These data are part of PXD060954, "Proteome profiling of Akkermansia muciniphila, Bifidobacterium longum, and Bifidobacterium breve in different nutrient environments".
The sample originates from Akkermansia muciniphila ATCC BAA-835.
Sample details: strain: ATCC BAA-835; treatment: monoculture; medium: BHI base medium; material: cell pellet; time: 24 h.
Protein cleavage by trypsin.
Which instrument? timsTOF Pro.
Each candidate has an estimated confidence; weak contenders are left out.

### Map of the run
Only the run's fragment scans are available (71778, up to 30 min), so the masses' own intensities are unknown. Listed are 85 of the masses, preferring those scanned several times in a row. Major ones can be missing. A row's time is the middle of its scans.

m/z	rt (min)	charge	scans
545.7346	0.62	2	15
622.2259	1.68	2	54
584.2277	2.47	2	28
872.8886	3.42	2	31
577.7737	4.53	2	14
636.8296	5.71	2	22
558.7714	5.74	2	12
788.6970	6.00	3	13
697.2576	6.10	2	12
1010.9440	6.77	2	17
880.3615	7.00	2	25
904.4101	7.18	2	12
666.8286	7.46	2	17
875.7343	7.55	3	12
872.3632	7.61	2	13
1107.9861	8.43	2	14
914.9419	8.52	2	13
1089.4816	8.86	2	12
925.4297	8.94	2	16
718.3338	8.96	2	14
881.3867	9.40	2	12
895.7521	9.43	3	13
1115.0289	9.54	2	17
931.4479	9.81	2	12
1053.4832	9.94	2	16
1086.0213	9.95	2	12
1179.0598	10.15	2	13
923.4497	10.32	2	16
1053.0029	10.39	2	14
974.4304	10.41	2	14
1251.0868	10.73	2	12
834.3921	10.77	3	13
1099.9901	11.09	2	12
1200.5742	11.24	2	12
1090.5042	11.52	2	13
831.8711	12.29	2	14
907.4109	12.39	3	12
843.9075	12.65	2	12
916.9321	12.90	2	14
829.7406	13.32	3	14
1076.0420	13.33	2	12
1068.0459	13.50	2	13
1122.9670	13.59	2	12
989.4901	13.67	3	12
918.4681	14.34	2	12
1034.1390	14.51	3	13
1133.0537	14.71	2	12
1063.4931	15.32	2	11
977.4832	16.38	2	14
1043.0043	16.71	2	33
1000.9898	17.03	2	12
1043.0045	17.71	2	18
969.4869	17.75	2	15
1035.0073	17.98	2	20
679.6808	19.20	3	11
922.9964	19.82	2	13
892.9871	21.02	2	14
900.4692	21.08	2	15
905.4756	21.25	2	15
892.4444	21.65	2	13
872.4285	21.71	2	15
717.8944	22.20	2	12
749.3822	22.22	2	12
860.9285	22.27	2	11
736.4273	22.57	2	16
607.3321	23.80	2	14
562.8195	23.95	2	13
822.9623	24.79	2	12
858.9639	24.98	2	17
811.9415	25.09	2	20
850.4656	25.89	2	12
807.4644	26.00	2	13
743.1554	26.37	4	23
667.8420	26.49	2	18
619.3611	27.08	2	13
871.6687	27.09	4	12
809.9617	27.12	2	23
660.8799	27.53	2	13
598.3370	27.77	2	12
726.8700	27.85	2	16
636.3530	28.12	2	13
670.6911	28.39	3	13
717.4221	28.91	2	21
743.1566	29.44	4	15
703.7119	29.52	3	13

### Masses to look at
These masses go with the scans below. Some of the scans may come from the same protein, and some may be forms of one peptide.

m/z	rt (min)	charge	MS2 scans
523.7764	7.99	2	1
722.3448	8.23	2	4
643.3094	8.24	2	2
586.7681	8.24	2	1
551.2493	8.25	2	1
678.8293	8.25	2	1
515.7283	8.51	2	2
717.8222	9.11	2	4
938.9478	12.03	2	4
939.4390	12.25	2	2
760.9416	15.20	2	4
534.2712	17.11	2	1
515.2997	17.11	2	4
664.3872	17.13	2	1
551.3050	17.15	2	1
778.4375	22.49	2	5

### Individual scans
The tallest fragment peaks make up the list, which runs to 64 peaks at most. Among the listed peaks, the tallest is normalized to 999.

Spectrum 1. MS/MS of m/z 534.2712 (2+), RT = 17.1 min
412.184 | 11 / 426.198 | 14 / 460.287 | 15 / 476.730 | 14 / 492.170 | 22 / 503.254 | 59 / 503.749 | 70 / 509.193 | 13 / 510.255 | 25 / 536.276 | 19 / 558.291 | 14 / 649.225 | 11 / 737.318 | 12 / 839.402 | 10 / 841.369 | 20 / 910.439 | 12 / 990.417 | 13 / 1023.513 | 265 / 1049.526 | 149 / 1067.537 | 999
Fragment matches: [(460.287, "y4"), (841.369, "y7"), (412.184, "y7-H2O++"), (1067.537, "parent")]
Proposed peptide: IIIDDLTAR with a calcium ion in place of two protons (+37.947 Da); the site is not settled
Assignment confidence: possible, 40%
Other candidates: other - possible, 60%
Source protein: Large ribosomal subunit protein uL10 (rplJ, B2UQY4), if the peptide is right

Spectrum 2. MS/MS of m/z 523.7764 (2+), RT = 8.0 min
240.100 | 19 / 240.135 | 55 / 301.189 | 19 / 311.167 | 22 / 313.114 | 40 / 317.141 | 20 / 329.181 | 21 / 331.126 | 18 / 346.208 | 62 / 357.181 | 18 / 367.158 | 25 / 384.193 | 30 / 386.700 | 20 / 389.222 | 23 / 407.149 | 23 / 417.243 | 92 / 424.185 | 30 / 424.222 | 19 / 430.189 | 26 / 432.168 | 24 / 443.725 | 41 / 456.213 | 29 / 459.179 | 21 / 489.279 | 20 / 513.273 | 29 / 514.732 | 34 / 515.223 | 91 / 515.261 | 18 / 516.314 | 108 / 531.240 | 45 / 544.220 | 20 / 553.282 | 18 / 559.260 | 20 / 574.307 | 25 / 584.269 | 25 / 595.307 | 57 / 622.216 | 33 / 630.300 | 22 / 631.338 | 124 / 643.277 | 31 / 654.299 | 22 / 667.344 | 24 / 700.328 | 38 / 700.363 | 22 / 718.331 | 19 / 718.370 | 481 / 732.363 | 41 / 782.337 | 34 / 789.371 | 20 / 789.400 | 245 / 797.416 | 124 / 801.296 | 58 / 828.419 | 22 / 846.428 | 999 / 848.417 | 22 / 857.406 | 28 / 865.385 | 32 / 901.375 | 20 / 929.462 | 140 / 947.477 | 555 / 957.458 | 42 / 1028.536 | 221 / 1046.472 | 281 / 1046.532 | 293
Fragment matches: [(346.208, "y4"), (417.243, "y5"), (516.314, "y6"), (631.338, "y7"), (718.370, "y8"), (789.400, "y9"), (846.428, "y10"), (947.477, "y11"), (329.181, "b4"), (531.240, "b6"), (630.300, "b7"), (700.363, "y8-H2O"), (386.700, "y9-NH3++"), (828.419, "y10-H2O"), (929.462, "y11-H2O"), (240.135, "b3-H2O"), (311.167, "b4-H2O"), (515.261, "parent-NH3++"), (331.126, "GASD internal")]
Proposed peptide: VTGASDVAGAAK
Assignment confidence: confident, 99%
Source protein: Large ribosomal subunit protein uL10 (rplJ, B2UQY4)

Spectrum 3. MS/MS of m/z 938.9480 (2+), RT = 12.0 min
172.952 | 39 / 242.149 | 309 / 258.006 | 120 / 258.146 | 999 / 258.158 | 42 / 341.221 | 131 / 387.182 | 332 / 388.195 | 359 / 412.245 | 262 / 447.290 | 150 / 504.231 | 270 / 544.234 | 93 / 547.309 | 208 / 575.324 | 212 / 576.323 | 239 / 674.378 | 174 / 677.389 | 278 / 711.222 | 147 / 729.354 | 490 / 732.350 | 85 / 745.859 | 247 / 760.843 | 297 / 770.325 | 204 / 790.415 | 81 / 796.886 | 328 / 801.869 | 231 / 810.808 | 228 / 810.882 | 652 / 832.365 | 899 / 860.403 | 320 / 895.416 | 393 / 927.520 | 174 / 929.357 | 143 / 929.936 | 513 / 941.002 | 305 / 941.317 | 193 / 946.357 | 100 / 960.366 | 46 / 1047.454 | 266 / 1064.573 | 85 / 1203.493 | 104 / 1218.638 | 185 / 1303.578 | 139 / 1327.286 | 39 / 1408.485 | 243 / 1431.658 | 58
Fragment matches: [(258.146, "y3"), (387.182, "y4"), (1203.493, "y12"), (341.221, "b3"), (575.324, "b5"), (674.378, "b6"), (745.859, "b14++"), (801.869, "b15-NH3++"), (929.936, "parent-H2O++")]
Proposed peptide: VIQAYVDKENGGSEEPAA
Assignment confidence: probable, 90%
Source protein: Large ribosomal subunit protein uL10 (rplJ, B2UQY4)

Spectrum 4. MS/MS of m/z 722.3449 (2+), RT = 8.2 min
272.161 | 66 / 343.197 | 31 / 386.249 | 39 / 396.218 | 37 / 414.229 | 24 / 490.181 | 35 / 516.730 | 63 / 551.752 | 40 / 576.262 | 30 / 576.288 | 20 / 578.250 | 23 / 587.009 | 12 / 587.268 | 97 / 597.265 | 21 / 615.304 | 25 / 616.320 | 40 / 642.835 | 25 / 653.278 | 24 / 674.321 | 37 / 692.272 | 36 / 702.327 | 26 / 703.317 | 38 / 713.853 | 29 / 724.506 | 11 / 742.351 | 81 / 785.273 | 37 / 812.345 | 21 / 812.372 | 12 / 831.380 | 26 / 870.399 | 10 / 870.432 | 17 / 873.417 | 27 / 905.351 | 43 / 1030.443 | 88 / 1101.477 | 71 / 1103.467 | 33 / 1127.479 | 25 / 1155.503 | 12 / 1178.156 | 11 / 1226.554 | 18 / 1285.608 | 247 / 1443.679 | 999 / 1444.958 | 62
Fragment matches: [(870.432, "y8"), (1030.443, "y9"), (1101.477, "y10"), (1285.608, "y12"), (272.161, "b3"), (343.197, "b4"), (414.229, "b5"), (702.327, "b8"), (1127.479, "b11"), (1226.554, "b12"), (1155.503, "y11-NH3"), (578.250, "y11-NH3++"), (396.218, "b5-H2O"), (812.372, "b9-H2O"), (1443.679, "parent")]
Proposed peptide: SALAAC(cam)GAQC(cam)HVAK
Assignment confidence: confident, 99%
Source protein: Large ribosomal subunit protein uL10 (rplJ, B2UQY4)

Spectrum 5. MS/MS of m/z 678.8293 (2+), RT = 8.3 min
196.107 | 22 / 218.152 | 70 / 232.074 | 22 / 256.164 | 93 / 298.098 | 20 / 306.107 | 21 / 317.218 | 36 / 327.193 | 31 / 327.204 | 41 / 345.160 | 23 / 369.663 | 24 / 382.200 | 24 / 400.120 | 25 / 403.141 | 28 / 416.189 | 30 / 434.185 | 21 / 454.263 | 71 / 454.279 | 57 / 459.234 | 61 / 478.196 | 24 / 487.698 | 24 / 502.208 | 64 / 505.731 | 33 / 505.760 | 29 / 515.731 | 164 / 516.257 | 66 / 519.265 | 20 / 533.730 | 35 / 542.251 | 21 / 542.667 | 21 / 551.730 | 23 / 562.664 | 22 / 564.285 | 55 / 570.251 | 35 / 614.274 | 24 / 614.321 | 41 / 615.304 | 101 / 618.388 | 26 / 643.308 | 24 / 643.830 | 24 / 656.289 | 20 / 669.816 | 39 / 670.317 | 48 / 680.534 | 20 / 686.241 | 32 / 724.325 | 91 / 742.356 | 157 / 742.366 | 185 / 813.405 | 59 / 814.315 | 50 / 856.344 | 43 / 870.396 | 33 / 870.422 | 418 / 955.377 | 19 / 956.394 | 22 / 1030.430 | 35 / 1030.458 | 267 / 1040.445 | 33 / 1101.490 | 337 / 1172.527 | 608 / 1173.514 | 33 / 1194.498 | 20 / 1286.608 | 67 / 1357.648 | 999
Against scan 4, this peptide measures about 87.03 Da lighter. Recurring here: scan 4's y8, y9 and y10. Shifted by that mass: that scan's b4 to 256.164 (b3 here), b5 to 327.204 (b4 here), b8 to 615.304 (b7 here), b11 to 1040.445 (b10 here).
Fragment matches: [(218.152, "y2"), (317.218, "y3"), (454.279, "y4"), (742.366, "y6"), (813.405, "y7"), (870.422, "y8"), (1030.458, "y9"), (515.731, "y9++"), (1101.490, "y10"), (1172.527, "y11"), (643.308, "y12++"), (256.164, "b3"), (327.204, "b4"), (615.304, "b7"), (1040.445, "b10"), (570.251, "b11++"), (669.816, "parent-H2O++"), (670.317, "parent-NH3++"), (232.074, "AC(cam) internal"), (298.098, "C(cam)H internal")]
Proposed peptide: ALAAC(cam)GAQC(cam)HVAK
Assignment confidence: confident, 99%
Source protein: Large ribosomal subunit protein uL10 (rplJ, B2UQY4)

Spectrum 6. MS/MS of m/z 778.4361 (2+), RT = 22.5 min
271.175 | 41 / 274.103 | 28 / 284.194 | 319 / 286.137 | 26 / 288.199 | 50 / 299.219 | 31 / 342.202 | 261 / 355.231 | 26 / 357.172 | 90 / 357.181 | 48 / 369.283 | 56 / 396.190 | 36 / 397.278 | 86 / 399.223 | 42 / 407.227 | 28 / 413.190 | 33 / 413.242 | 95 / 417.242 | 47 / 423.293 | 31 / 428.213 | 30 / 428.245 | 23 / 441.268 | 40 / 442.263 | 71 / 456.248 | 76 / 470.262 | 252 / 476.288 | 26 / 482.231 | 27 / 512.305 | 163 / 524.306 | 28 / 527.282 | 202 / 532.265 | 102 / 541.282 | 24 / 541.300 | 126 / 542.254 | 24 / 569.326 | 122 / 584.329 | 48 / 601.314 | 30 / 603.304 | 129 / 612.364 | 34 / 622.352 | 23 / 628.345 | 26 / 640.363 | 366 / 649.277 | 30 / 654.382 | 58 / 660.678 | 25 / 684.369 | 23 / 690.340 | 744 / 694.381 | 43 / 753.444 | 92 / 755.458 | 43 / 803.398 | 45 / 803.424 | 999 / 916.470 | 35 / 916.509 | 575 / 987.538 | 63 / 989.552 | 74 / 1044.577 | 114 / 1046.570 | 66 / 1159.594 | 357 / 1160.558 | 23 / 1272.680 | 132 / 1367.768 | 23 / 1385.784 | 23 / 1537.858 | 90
Fragment matches: [(288.199, "y2"), (417.242, "y3"), (532.265, "y4"), (603.304, "y5"), (690.340, "y6"), (803.424, "y7"), (916.509, "y8"), (987.538, "y9"), (1044.577, "y10"), (1159.594, "y11"), (1272.680, "y12"), (284.194, "b3"), (397.278, "b4"), (512.305, "b5"), (569.326, "b6"), (640.363, "b7"), (753.444, "b8"), (271.175, "y2-NH3"), (1367.768, "y13-H2O"), (684.369, "y13-H2O++"), (622.352, "b7-H2O"), (369.283, "a4"), (612.364, "a7"), (274.103, "SAD internal"), (286.137, "LDG internal"), (342.202, "ILD internal"), (355.231, "GAIL internal"), (357.172, "LDGA internal"), (399.223, "ILDG internal")]
Proposed peptide: VAILDGAILSADEIR
Assignment confidence: confident, 99%
Source protein: Large ribosomal subunit protein uL10 (rplJ, B2UQY4)

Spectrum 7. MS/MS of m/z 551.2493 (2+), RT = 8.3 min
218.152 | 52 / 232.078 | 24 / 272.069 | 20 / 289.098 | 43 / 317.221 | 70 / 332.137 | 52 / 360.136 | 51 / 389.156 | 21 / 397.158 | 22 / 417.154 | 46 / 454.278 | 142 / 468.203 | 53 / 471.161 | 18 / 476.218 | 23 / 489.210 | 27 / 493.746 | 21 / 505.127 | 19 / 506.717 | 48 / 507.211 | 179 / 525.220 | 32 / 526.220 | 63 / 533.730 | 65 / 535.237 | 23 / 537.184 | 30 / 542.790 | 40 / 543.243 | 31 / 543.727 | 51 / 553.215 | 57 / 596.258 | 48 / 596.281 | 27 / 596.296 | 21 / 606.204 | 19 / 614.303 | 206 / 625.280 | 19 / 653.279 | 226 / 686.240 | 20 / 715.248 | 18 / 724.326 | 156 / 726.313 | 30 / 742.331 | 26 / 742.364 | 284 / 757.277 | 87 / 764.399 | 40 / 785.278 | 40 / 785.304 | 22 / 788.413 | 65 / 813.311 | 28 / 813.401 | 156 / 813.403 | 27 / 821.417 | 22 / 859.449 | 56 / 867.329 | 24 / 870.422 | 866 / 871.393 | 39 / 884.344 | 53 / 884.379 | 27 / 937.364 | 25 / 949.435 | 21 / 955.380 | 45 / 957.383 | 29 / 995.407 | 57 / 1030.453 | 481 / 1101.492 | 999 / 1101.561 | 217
Relative to scan 5, this peptide measures about 255.16 Da lighter. The peaks in common include that scan's y2, y3, y4, y6, y7, y8 and y9. Shifted by that mass: scan 5's b7 to 360.136 (b4 here), b10 to 785.278 (b7 here).
Fragment matches: [(218.152, "y2"), (317.221, "y3"), (454.278, "y4"), (614.303, "y5"), (742.364, "y6"), (813.403, "y7"), (870.422, "y8"), (1030.453, "y9"), (232.078, "b2"), (289.098, "b3"), (360.136, "b4"), (785.278, "b7"), (884.344, "b8"), (955.380, "b9"), (507.211, "y9-NH3++"), (471.161, "b5-NH3"), (867.329, "b8-NH3"), (937.364, "b9-H2O"), (332.137, "a4"), (1101.492, "parent"), (417.154, "C(cam)GAQ internal"), (468.203, "C(cam)HVA internal"), (525.220, "QC(cam)HV internal")]
Proposed peptide: AC(cam)GAQC(cam)HVAK
Assignment confidence: confident, 99%
Source protein: Large ribosomal subunit protein uL10 (rplJ, B2UQY4)

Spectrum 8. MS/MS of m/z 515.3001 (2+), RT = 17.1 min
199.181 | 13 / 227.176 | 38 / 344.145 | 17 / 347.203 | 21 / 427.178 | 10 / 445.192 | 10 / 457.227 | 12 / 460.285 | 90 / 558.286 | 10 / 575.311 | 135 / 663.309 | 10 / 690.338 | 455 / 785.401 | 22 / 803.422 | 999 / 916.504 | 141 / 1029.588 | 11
Fragment matches: [(347.203, "y3"), (460.285, "y4"), (575.311, "y5"), (690.338, "y6"), (803.422, "y7"), (916.504, "y8"), (227.176, "b2"), (558.286, "y5-NH3"), (199.181, "a2"), (1029.588, "parent"), (344.145, "IDD internal"), (445.192, "DDLT internal"), (457.227, "IIDD internal")]
Proposed peptide: IIIDDLTAR
Assignment confidence: confident, 99%
Source protein: Large ribosomal subunit protein uL10 (rplJ, B2UQY4)

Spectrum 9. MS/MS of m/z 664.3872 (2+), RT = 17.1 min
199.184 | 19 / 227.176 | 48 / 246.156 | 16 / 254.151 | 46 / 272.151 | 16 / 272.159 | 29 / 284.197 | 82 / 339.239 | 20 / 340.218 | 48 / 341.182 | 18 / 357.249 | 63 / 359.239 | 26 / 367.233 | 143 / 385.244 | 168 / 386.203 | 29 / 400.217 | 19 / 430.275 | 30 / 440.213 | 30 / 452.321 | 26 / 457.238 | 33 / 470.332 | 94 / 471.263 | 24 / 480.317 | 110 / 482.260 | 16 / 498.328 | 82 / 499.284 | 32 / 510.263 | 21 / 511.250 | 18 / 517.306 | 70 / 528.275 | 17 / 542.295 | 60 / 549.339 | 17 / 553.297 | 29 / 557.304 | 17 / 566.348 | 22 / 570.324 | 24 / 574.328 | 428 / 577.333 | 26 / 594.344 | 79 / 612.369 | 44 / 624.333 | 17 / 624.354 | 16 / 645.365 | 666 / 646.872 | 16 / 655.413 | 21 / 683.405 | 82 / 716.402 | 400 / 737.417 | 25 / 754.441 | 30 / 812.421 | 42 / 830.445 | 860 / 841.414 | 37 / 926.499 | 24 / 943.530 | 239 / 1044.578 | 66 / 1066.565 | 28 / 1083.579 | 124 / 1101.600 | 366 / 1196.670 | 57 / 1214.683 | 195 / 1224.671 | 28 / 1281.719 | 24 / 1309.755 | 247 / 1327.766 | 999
Fragment matches: [(246.156, "y2"), (359.239, "y3"), (430.275, "y4"), (517.306, "y5"), (574.328, "y6"), (645.365, "y7"), (716.402, "y8"), (830.445, "y9"), (943.530, "y10"), (1044.578, "y11"), (1101.600, "y12"), (1214.683, "y13"), (227.176, "b2"), (284.197, "b3"), (385.244, "b4"), (498.328, "b5"), (612.369, "b6"), (683.405, "b7"), (754.441, "b8"), (557.304, "y6-NH3"), (926.499, "y10-NH3"), (1083.579, "y12-H2O"), (542.295, "y12-H2O++"), (1196.670, "y13-H2O"), (367.233, "b4-H2O"), (480.317, "b5-H2O"), (737.417, "b8-NH3"), (357.249, "a4"), (470.332, "a5"), (655.413, "a7"), (1327.766, "parent"), (254.151, "LGT-H2O internal"), (272.159, "LGT internal"), (386.203, "GTIN internal"), (400.217, "TINA internal")]
Proposed peptide: LLGTINAAGSALAR
Assignment confidence: confident, 99%
Source protein: Large ribosomal subunit protein uL10 (rplJ, B2UQY4)

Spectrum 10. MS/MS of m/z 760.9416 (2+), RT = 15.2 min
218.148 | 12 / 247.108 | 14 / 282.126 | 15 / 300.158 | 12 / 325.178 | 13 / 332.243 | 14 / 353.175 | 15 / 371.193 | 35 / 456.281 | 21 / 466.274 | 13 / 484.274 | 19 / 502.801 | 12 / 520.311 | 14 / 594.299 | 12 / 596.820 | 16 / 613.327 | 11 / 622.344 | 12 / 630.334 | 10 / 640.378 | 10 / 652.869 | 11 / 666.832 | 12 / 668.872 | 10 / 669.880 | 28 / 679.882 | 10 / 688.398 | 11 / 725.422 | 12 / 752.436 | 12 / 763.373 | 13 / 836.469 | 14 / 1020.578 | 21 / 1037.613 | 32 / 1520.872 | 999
Fragment matches: [(218.148, "y2"), (1037.613, "y9"), (640.378, "y11++"), (668.872, "y12++"), (725.422, "y13++"), (371.193, "b4"), (484.274, "b5"), (1020.578, "y9-NH3"), (466.274, "b5-H2O"), (456.281, "a5"), (752.436, "parent-NH3++"), (1520.872, "parent")]
Proposed peptide: AIGELPPRDQLLAK
Assignment confidence: probable, 90%
Source protein: Large ribosomal subunit protein uL10 (rplJ, B2UQY4)

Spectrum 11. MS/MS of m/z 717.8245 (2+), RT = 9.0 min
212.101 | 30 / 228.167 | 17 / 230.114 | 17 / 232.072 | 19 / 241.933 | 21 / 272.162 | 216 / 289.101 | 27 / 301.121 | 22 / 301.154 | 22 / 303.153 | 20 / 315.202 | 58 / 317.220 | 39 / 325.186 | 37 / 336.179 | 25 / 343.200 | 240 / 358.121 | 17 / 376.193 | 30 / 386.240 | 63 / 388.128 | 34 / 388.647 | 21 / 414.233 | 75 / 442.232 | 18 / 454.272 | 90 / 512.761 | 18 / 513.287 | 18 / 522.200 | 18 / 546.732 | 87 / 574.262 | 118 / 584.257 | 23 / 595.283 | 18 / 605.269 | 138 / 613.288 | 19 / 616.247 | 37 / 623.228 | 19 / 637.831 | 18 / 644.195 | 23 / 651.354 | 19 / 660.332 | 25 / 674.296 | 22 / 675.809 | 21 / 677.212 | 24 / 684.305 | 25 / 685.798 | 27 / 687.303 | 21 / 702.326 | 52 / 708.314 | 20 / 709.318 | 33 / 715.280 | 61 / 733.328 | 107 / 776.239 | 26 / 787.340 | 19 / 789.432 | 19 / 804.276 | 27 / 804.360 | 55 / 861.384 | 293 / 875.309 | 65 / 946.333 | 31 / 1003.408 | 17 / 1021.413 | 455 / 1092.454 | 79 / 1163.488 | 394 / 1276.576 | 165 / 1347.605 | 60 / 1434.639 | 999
Against scan 4, this peptide measures about 9.04 Da lighter. Recurring here: scan 4's b3, b4, b5 and b8. Shifted by that mass: scan 4's y8 to 861.384, y9 to 1021.413, y10 to 1092.454, y12 to 1276.576.
Fragment matches: [(317.220, "y3"), (454.272, "y4"), (605.269, "y5"), (733.328, "y6"), (804.360, "y7"), (861.384, "y8"), (1021.413, "y9"), (1092.454, "y10"), (546.732, "y10++"), (1163.488, "y11"), (1276.576, "y12"), (1347.605, "y13"), (272.162, "b3"), (343.200, "b4"), (414.233, "b5"), (574.262, "b6"), (702.326, "b8"), (787.340, "y7-NH3"), (325.186, "b4-H2O"), (684.305, "b8-H2O"), (315.202, "a4"), (386.240, "a5"), (709.318, "parent-NH3++"), (1434.639, "parent"), (388.128, "C(triox)HV internal")]
Proposed peptide: SALAAC(cam)GAQC(triox)HVAK
Assignment confidence: probable, 90%
Source protein: Large ribosomal subunit protein uL10 (rplJ, B2UQY4)

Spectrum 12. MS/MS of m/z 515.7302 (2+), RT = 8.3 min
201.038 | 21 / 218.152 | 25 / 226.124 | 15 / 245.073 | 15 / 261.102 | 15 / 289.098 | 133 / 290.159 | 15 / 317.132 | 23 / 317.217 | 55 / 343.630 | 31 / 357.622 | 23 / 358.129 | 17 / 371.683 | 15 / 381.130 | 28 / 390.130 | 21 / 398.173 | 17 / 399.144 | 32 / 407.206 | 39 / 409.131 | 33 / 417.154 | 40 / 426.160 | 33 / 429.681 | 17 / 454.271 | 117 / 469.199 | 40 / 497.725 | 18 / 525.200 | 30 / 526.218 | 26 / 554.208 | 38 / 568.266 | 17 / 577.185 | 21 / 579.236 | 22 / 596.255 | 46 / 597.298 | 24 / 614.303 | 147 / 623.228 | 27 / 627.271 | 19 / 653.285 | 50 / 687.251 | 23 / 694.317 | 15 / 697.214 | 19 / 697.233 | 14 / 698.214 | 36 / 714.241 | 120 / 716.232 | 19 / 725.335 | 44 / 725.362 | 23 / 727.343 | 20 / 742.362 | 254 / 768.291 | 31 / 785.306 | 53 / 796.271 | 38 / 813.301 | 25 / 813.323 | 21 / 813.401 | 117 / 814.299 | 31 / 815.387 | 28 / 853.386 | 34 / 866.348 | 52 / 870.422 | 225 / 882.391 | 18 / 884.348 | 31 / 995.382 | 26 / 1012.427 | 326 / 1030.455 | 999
Compared with scan 7, this peptide measures about 71.04 Da lighter. Recurring here: scan 7's y2, y3, y4, y5, y6, y7 and y8. Shifted by that mass: that scan's b4 to 289.098 (b3 here), b7 to 714.241 (b6 here), b8 to 813.323 (b7 here), b9 to 884.348 (b8 here).
Fragment matches: [(218.152, "y2"), (317.217, "y3"), (454.271, "y4"), (614.303, "y5"), (742.362, "y6"), (371.683, "y6++"), (813.401, "y7"), (407.206, "y7++"), (870.422, "y8"), (289.098, "b3"), (417.154, "b4"), (577.185, "b5"), (714.241, "b6"), (357.622, "b6++"), (813.323, "b7"), (884.348, "b8"), (725.335, "y6-NH3"), (853.386, "y8-NH3"), (399.144, "b4-H2O"), (697.214, "b6-NH3"), (866.348, "b8-H2O"), (261.102, "a3"), (1030.455, "parent")]
Proposed peptide: C(cam)GAQC(cam)HVAK
Assignment confidence: confident, 99%
Source protein: Large ribosomal subunit protein uL10 (rplJ, B2UQY4)

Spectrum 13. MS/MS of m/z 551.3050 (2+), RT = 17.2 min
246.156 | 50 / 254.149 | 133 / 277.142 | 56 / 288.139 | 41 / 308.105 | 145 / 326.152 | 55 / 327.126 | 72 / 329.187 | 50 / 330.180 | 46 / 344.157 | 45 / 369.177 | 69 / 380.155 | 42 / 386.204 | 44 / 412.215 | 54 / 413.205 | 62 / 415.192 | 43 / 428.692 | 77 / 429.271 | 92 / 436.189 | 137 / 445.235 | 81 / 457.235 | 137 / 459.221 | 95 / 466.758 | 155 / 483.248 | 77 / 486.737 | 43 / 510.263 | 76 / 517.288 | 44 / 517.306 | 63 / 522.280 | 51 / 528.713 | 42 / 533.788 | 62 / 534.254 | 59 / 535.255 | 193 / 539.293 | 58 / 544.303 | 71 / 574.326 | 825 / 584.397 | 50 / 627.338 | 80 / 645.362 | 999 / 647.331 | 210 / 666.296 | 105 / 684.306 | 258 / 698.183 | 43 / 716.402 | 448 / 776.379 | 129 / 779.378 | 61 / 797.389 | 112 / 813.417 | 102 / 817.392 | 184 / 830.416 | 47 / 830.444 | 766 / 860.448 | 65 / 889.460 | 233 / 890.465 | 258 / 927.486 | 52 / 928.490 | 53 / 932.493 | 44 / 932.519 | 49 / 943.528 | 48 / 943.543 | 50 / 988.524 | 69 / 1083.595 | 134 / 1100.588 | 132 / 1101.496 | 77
Against scan 9, the neutral mass is about 226.16 Da lighter. Recurring here: scan 9's y2, y5, y6, y7, y8, y9 and y10. Moved by the same mass: that scan's b6 to 386.204 (b4 here), b7 to 457.235 (b5 here).
Fragment matches: [(246.156, "y2"), (517.306, "y5"), (574.326, "y6"), (645.362, "y7"), (716.402, "y8"), (830.444, "y9"), (943.528, "y10"), (386.204, "b4"), (457.235, "b5"), (927.486, "b11"), (813.417, "y9-NH3"), (254.149, "b3-H2O"), (369.177, "b4-NH3"), (510.263, "b6-H2O"), (928.490, "b11 isotope")]
Proposed peptide: GTINAAGSALAR
Assignment confidence: confident, 99%
Source protein: Large ribosomal subunit protein uL10 (rplJ, B2UQY4)

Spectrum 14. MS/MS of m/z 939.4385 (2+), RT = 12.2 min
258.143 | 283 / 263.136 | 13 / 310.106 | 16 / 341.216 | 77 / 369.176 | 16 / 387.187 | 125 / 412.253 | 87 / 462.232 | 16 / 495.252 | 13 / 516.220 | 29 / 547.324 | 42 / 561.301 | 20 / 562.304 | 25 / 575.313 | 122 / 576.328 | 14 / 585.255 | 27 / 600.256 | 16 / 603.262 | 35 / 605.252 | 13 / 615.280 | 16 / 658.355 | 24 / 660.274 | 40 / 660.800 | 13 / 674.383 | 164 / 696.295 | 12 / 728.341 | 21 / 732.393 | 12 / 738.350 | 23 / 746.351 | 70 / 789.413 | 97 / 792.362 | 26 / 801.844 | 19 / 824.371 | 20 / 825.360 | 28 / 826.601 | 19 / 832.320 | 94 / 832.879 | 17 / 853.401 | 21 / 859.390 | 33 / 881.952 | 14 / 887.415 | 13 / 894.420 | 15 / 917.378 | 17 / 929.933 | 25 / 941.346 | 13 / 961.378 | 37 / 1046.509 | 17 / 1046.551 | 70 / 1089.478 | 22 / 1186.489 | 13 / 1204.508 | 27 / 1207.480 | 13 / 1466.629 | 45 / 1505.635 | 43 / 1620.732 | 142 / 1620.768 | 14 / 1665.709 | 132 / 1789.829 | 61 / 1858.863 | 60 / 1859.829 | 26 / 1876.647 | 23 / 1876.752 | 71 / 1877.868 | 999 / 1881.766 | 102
Against scan 3, this peptide measures about 0.98 Da heavier. Recurring here: scan 3's b3, b5, b6, y3 and y4. Shifted by that mass, divided by the ion's charge: scan 3's b14++ to 746.351.
Fragment matches: [(258.143, "y3"), (387.187, "y4"), (516.220, "y5"), (603.262, "y6"), (660.274, "y7"), (832.320, "y9"), (961.378, "y10"), (1089.478, "y11"), (1204.508, "y12"), (1466.629, "y14"), (1665.709, "y16"), (341.216, "b3"), (412.253, "b4"), (575.313, "b5"), (674.383, "b6"), (789.413, "b7"), (1046.551, "b9"), (746.351, "b14++"), (1620.732, "b15"), (859.390, "b16++"), (369.176, "y4-H2O"), (585.255, "y6-H2O"), (1186.489, "y12-H2O"), (824.371, "y16-H2O++"), (547.324, "a5"), (1877.868, "parent"), (263.136, "YV internal"), (462.232, "QAYV internal")]
Proposed peptide: VIQAYVDKEN(deam)GGSEEPAA
Assignment confidence: probable, 95%
Source protein: Large ribosomal subunit protein uL10 (rplJ, B2UQY4)

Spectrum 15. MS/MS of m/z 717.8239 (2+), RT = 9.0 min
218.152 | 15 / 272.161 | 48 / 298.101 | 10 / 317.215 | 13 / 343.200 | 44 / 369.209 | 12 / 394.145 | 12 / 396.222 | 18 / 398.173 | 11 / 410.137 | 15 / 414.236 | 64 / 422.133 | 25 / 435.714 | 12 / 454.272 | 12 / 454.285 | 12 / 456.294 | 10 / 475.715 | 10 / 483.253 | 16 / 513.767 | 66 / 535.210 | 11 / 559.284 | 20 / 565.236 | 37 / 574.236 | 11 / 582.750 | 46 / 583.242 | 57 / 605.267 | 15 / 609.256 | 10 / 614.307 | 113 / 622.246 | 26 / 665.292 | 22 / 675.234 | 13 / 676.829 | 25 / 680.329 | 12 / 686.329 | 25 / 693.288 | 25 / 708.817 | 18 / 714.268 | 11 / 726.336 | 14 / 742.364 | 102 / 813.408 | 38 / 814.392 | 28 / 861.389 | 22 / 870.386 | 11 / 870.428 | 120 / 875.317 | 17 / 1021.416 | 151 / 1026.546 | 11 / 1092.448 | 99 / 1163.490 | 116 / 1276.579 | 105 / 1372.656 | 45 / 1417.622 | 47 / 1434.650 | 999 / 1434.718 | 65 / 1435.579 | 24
Same precursor as scan 11 and at about the same time. A modification may sit on another residue here, which would move the fragments between the two sites. The peaks in common include that scan's b4, b5, y3, y4, y9, y10, y11 and y12.
Fragment matches: [(218.152, "y2"), (317.215, "y3"), (454.272, "y4"), (614.307, "y5"), (742.364, "y6"), (813.408, "y7"), (870.428, "y8"), (435.714, "y8++"), (1021.416, "y9"), (1092.448, "y10"), (1163.490, "y11"), (1276.579, "y12"), (272.161, "b3"), (343.200, "b4"), (414.236, "b5"), (565.236, "b6"), (622.246, "b7"), (693.288, "b8"), (609.256, "b12++"), (396.222, "b5-H2O"), (665.292, "a8"), (708.817, "parent-H2O++"), (1434.650, "parent")]
Proposed peptide: SALAAC(triox)GAQC(cam)HVAK
Assignment confidence: probable, 90%
Source protein: Large ribosomal subunit protein uL10 (rplJ, B2UQY4)

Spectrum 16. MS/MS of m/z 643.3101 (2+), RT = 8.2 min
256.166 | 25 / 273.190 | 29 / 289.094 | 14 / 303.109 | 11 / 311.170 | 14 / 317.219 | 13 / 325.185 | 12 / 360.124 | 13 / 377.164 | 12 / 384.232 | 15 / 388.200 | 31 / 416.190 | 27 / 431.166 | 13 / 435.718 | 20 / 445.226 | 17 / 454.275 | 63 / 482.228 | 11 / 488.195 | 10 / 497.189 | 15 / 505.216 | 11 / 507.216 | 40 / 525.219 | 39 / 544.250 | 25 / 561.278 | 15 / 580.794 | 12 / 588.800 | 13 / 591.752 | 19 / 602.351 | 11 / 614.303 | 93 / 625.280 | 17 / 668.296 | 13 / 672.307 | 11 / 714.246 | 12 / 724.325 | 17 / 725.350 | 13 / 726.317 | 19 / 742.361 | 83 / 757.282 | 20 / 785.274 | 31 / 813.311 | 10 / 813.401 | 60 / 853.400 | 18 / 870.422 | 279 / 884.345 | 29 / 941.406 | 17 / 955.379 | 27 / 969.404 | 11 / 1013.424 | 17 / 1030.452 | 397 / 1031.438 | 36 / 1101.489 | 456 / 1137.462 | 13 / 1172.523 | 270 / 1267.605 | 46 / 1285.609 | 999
Compared with scan 5, this peptide measures about 71.04 Da lighter. Recurring here: scan 5's y3, y4, y6, y7, y8, y9, y10 and y11. Moved by the same mass: that scan's b4 to 256.166 (b3 here), b10 to 969.404 (b9 here).
Fragment matches: [(317.219, "y3"), (454.275, "y4"), (614.303, "y5"), (742.361, "y6"), (813.401, "y7"), (870.422, "y8"), (435.718, "y8++"), (1030.452, "y9"), (1101.489, "y10"), (1172.523, "y11"), (256.166, "b3"), (416.190, "b4"), (544.250, "b6"), (672.307, "b7"), (969.404, "b9"), (725.350, "y6-NH3"), (853.400, "y8-NH3"), (1013.424, "y9-NH3"), (507.216, "y9-NH3++"), (388.200, "a4"), (941.406, "a9"), (1285.609, "parent"), (289.094, "QC(cam) internal"), (303.109, "AAC(cam) internal"), (497.189, "AQC(cam)H internal"), (525.219, "QC(cam)HV internal")]
Proposed peptide: LAAC(cam)GAQC(cam)HVAK
Assignment confidence: confident, 99%
Source protein: Large ribosomal subunit protein uL10 (rplJ, B2UQY4)

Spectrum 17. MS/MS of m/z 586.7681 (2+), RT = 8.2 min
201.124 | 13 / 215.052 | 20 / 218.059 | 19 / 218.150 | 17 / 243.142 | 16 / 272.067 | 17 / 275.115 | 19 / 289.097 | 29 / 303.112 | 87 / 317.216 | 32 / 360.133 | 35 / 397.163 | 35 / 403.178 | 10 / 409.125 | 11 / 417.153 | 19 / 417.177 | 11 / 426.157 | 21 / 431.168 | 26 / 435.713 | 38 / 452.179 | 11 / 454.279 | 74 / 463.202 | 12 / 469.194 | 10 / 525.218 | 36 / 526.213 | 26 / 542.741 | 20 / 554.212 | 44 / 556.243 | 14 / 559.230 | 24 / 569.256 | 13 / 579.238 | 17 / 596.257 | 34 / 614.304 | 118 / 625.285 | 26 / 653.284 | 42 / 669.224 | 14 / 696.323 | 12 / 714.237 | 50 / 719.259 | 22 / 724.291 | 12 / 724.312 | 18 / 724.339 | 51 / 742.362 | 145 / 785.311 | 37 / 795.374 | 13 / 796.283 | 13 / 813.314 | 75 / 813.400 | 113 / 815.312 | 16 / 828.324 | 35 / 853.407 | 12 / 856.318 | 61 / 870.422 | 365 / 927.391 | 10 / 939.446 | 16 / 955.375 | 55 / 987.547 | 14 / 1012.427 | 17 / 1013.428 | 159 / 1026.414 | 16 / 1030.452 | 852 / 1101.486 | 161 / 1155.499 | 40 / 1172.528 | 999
Against scan 7, this peptide measures about 71.04 Da heavier. The peaks in common include scan 7's y2, y3, y4, y5, y6, y7, y8 and y9. Moved by the same mass: scan 7's b2 to 303.112 (b3 here), b3 to 360.133 (b4 here), b4 to 431.168 (b5 here), b7 to 856.318 (b8 here), b8 to 955.375 (b9 here).
Fragment matches: [(218.150, "y2"), (317.216, "y3"), (454.279, "y4"), (614.304, "y5"), (742.362, "y6"), (813.400, "y7"), (870.422, "y8"), (435.713, "y8++"), (1030.452, "y9"), (1101.486, "y10"), (303.112, "b3"), (360.133, "b4"), (431.168, "b5"), (559.230, "b6"), (719.259, "b7"), (856.318, "b8"), (955.375, "b9"), (1026.414, "b10"), (201.124, "y2-NH3"), (853.407, "y8-NH3"), (1013.428, "y9-NH3"), (542.741, "y10-NH3++"), (469.194, "b9-H2O++"), (275.115, "a3"), (828.324, "a8"), (927.391, "a9"), (1172.528, "parent"), (218.059, "C(cam)G internal"), (289.097, "QC(cam) internal"), (397.163, "C(cam)HV internal"), (417.153, "C(cam)GAQ internal"), (426.157, "QC(cam)H internal")]
Proposed peptide: AAC(cam)GAQC(cam)HVAK
Assignment confidence: confident, 99%
Source protein: Large ribosomal subunit protein uL10 (rplJ, B2UQY4)

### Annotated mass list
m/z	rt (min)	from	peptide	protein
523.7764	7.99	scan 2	VTGASDVAGAAK	rplJ
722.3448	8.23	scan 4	SALAAC(cam)GAQC(cam)HVAK	rplJ
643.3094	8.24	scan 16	LAAC(cam)GAQC(cam)HVAK	rplJ
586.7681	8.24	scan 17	AAC(cam)GAQC(cam)HVAK	rplJ
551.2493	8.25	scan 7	AC(cam)GAQC(cam)HVAK	rplJ
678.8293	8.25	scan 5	ALAAC(cam)GAQC(cam)HVAK	rplJ
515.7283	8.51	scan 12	C(cam)GAQC(cam)HVAK	rplJ
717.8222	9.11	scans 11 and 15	SALAAC(triox)GAQC(cam)HVAK	rplJ
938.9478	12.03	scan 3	VIQAYVDKENGGSEEPAA	rplJ
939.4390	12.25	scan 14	VIQAYVDKEN(deam)GGSEEPAA	rplJ
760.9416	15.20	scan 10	AIGELPPRDQLLAK	rplJ
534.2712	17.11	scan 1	IIIDDLTAR plus a calcium ion in place of two protons (+37.947 Da), site not determined (only a guess)	rplJ, if the peptide is right
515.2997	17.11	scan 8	IIIDDLTAR	rplJ
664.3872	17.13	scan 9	LLGTINAAGSALAR	rplJ
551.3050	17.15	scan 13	GTINAAGSALAR	rplJ
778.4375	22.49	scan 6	VAILDGAILSADEIR	rplJ

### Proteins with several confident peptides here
- Scans 2, 3, 4, 5, 6, 7, 8, 9, 10, 11, 12, 13, 14, 15, 16 and 17: 13 peptides of Large ribosomal subunit protein uL10 (rplJ, B2UQY4). These scans cover residues 7-15, 40-53, 80-91 and 107-167 of its 167 residues. Scan 1 may belong here too.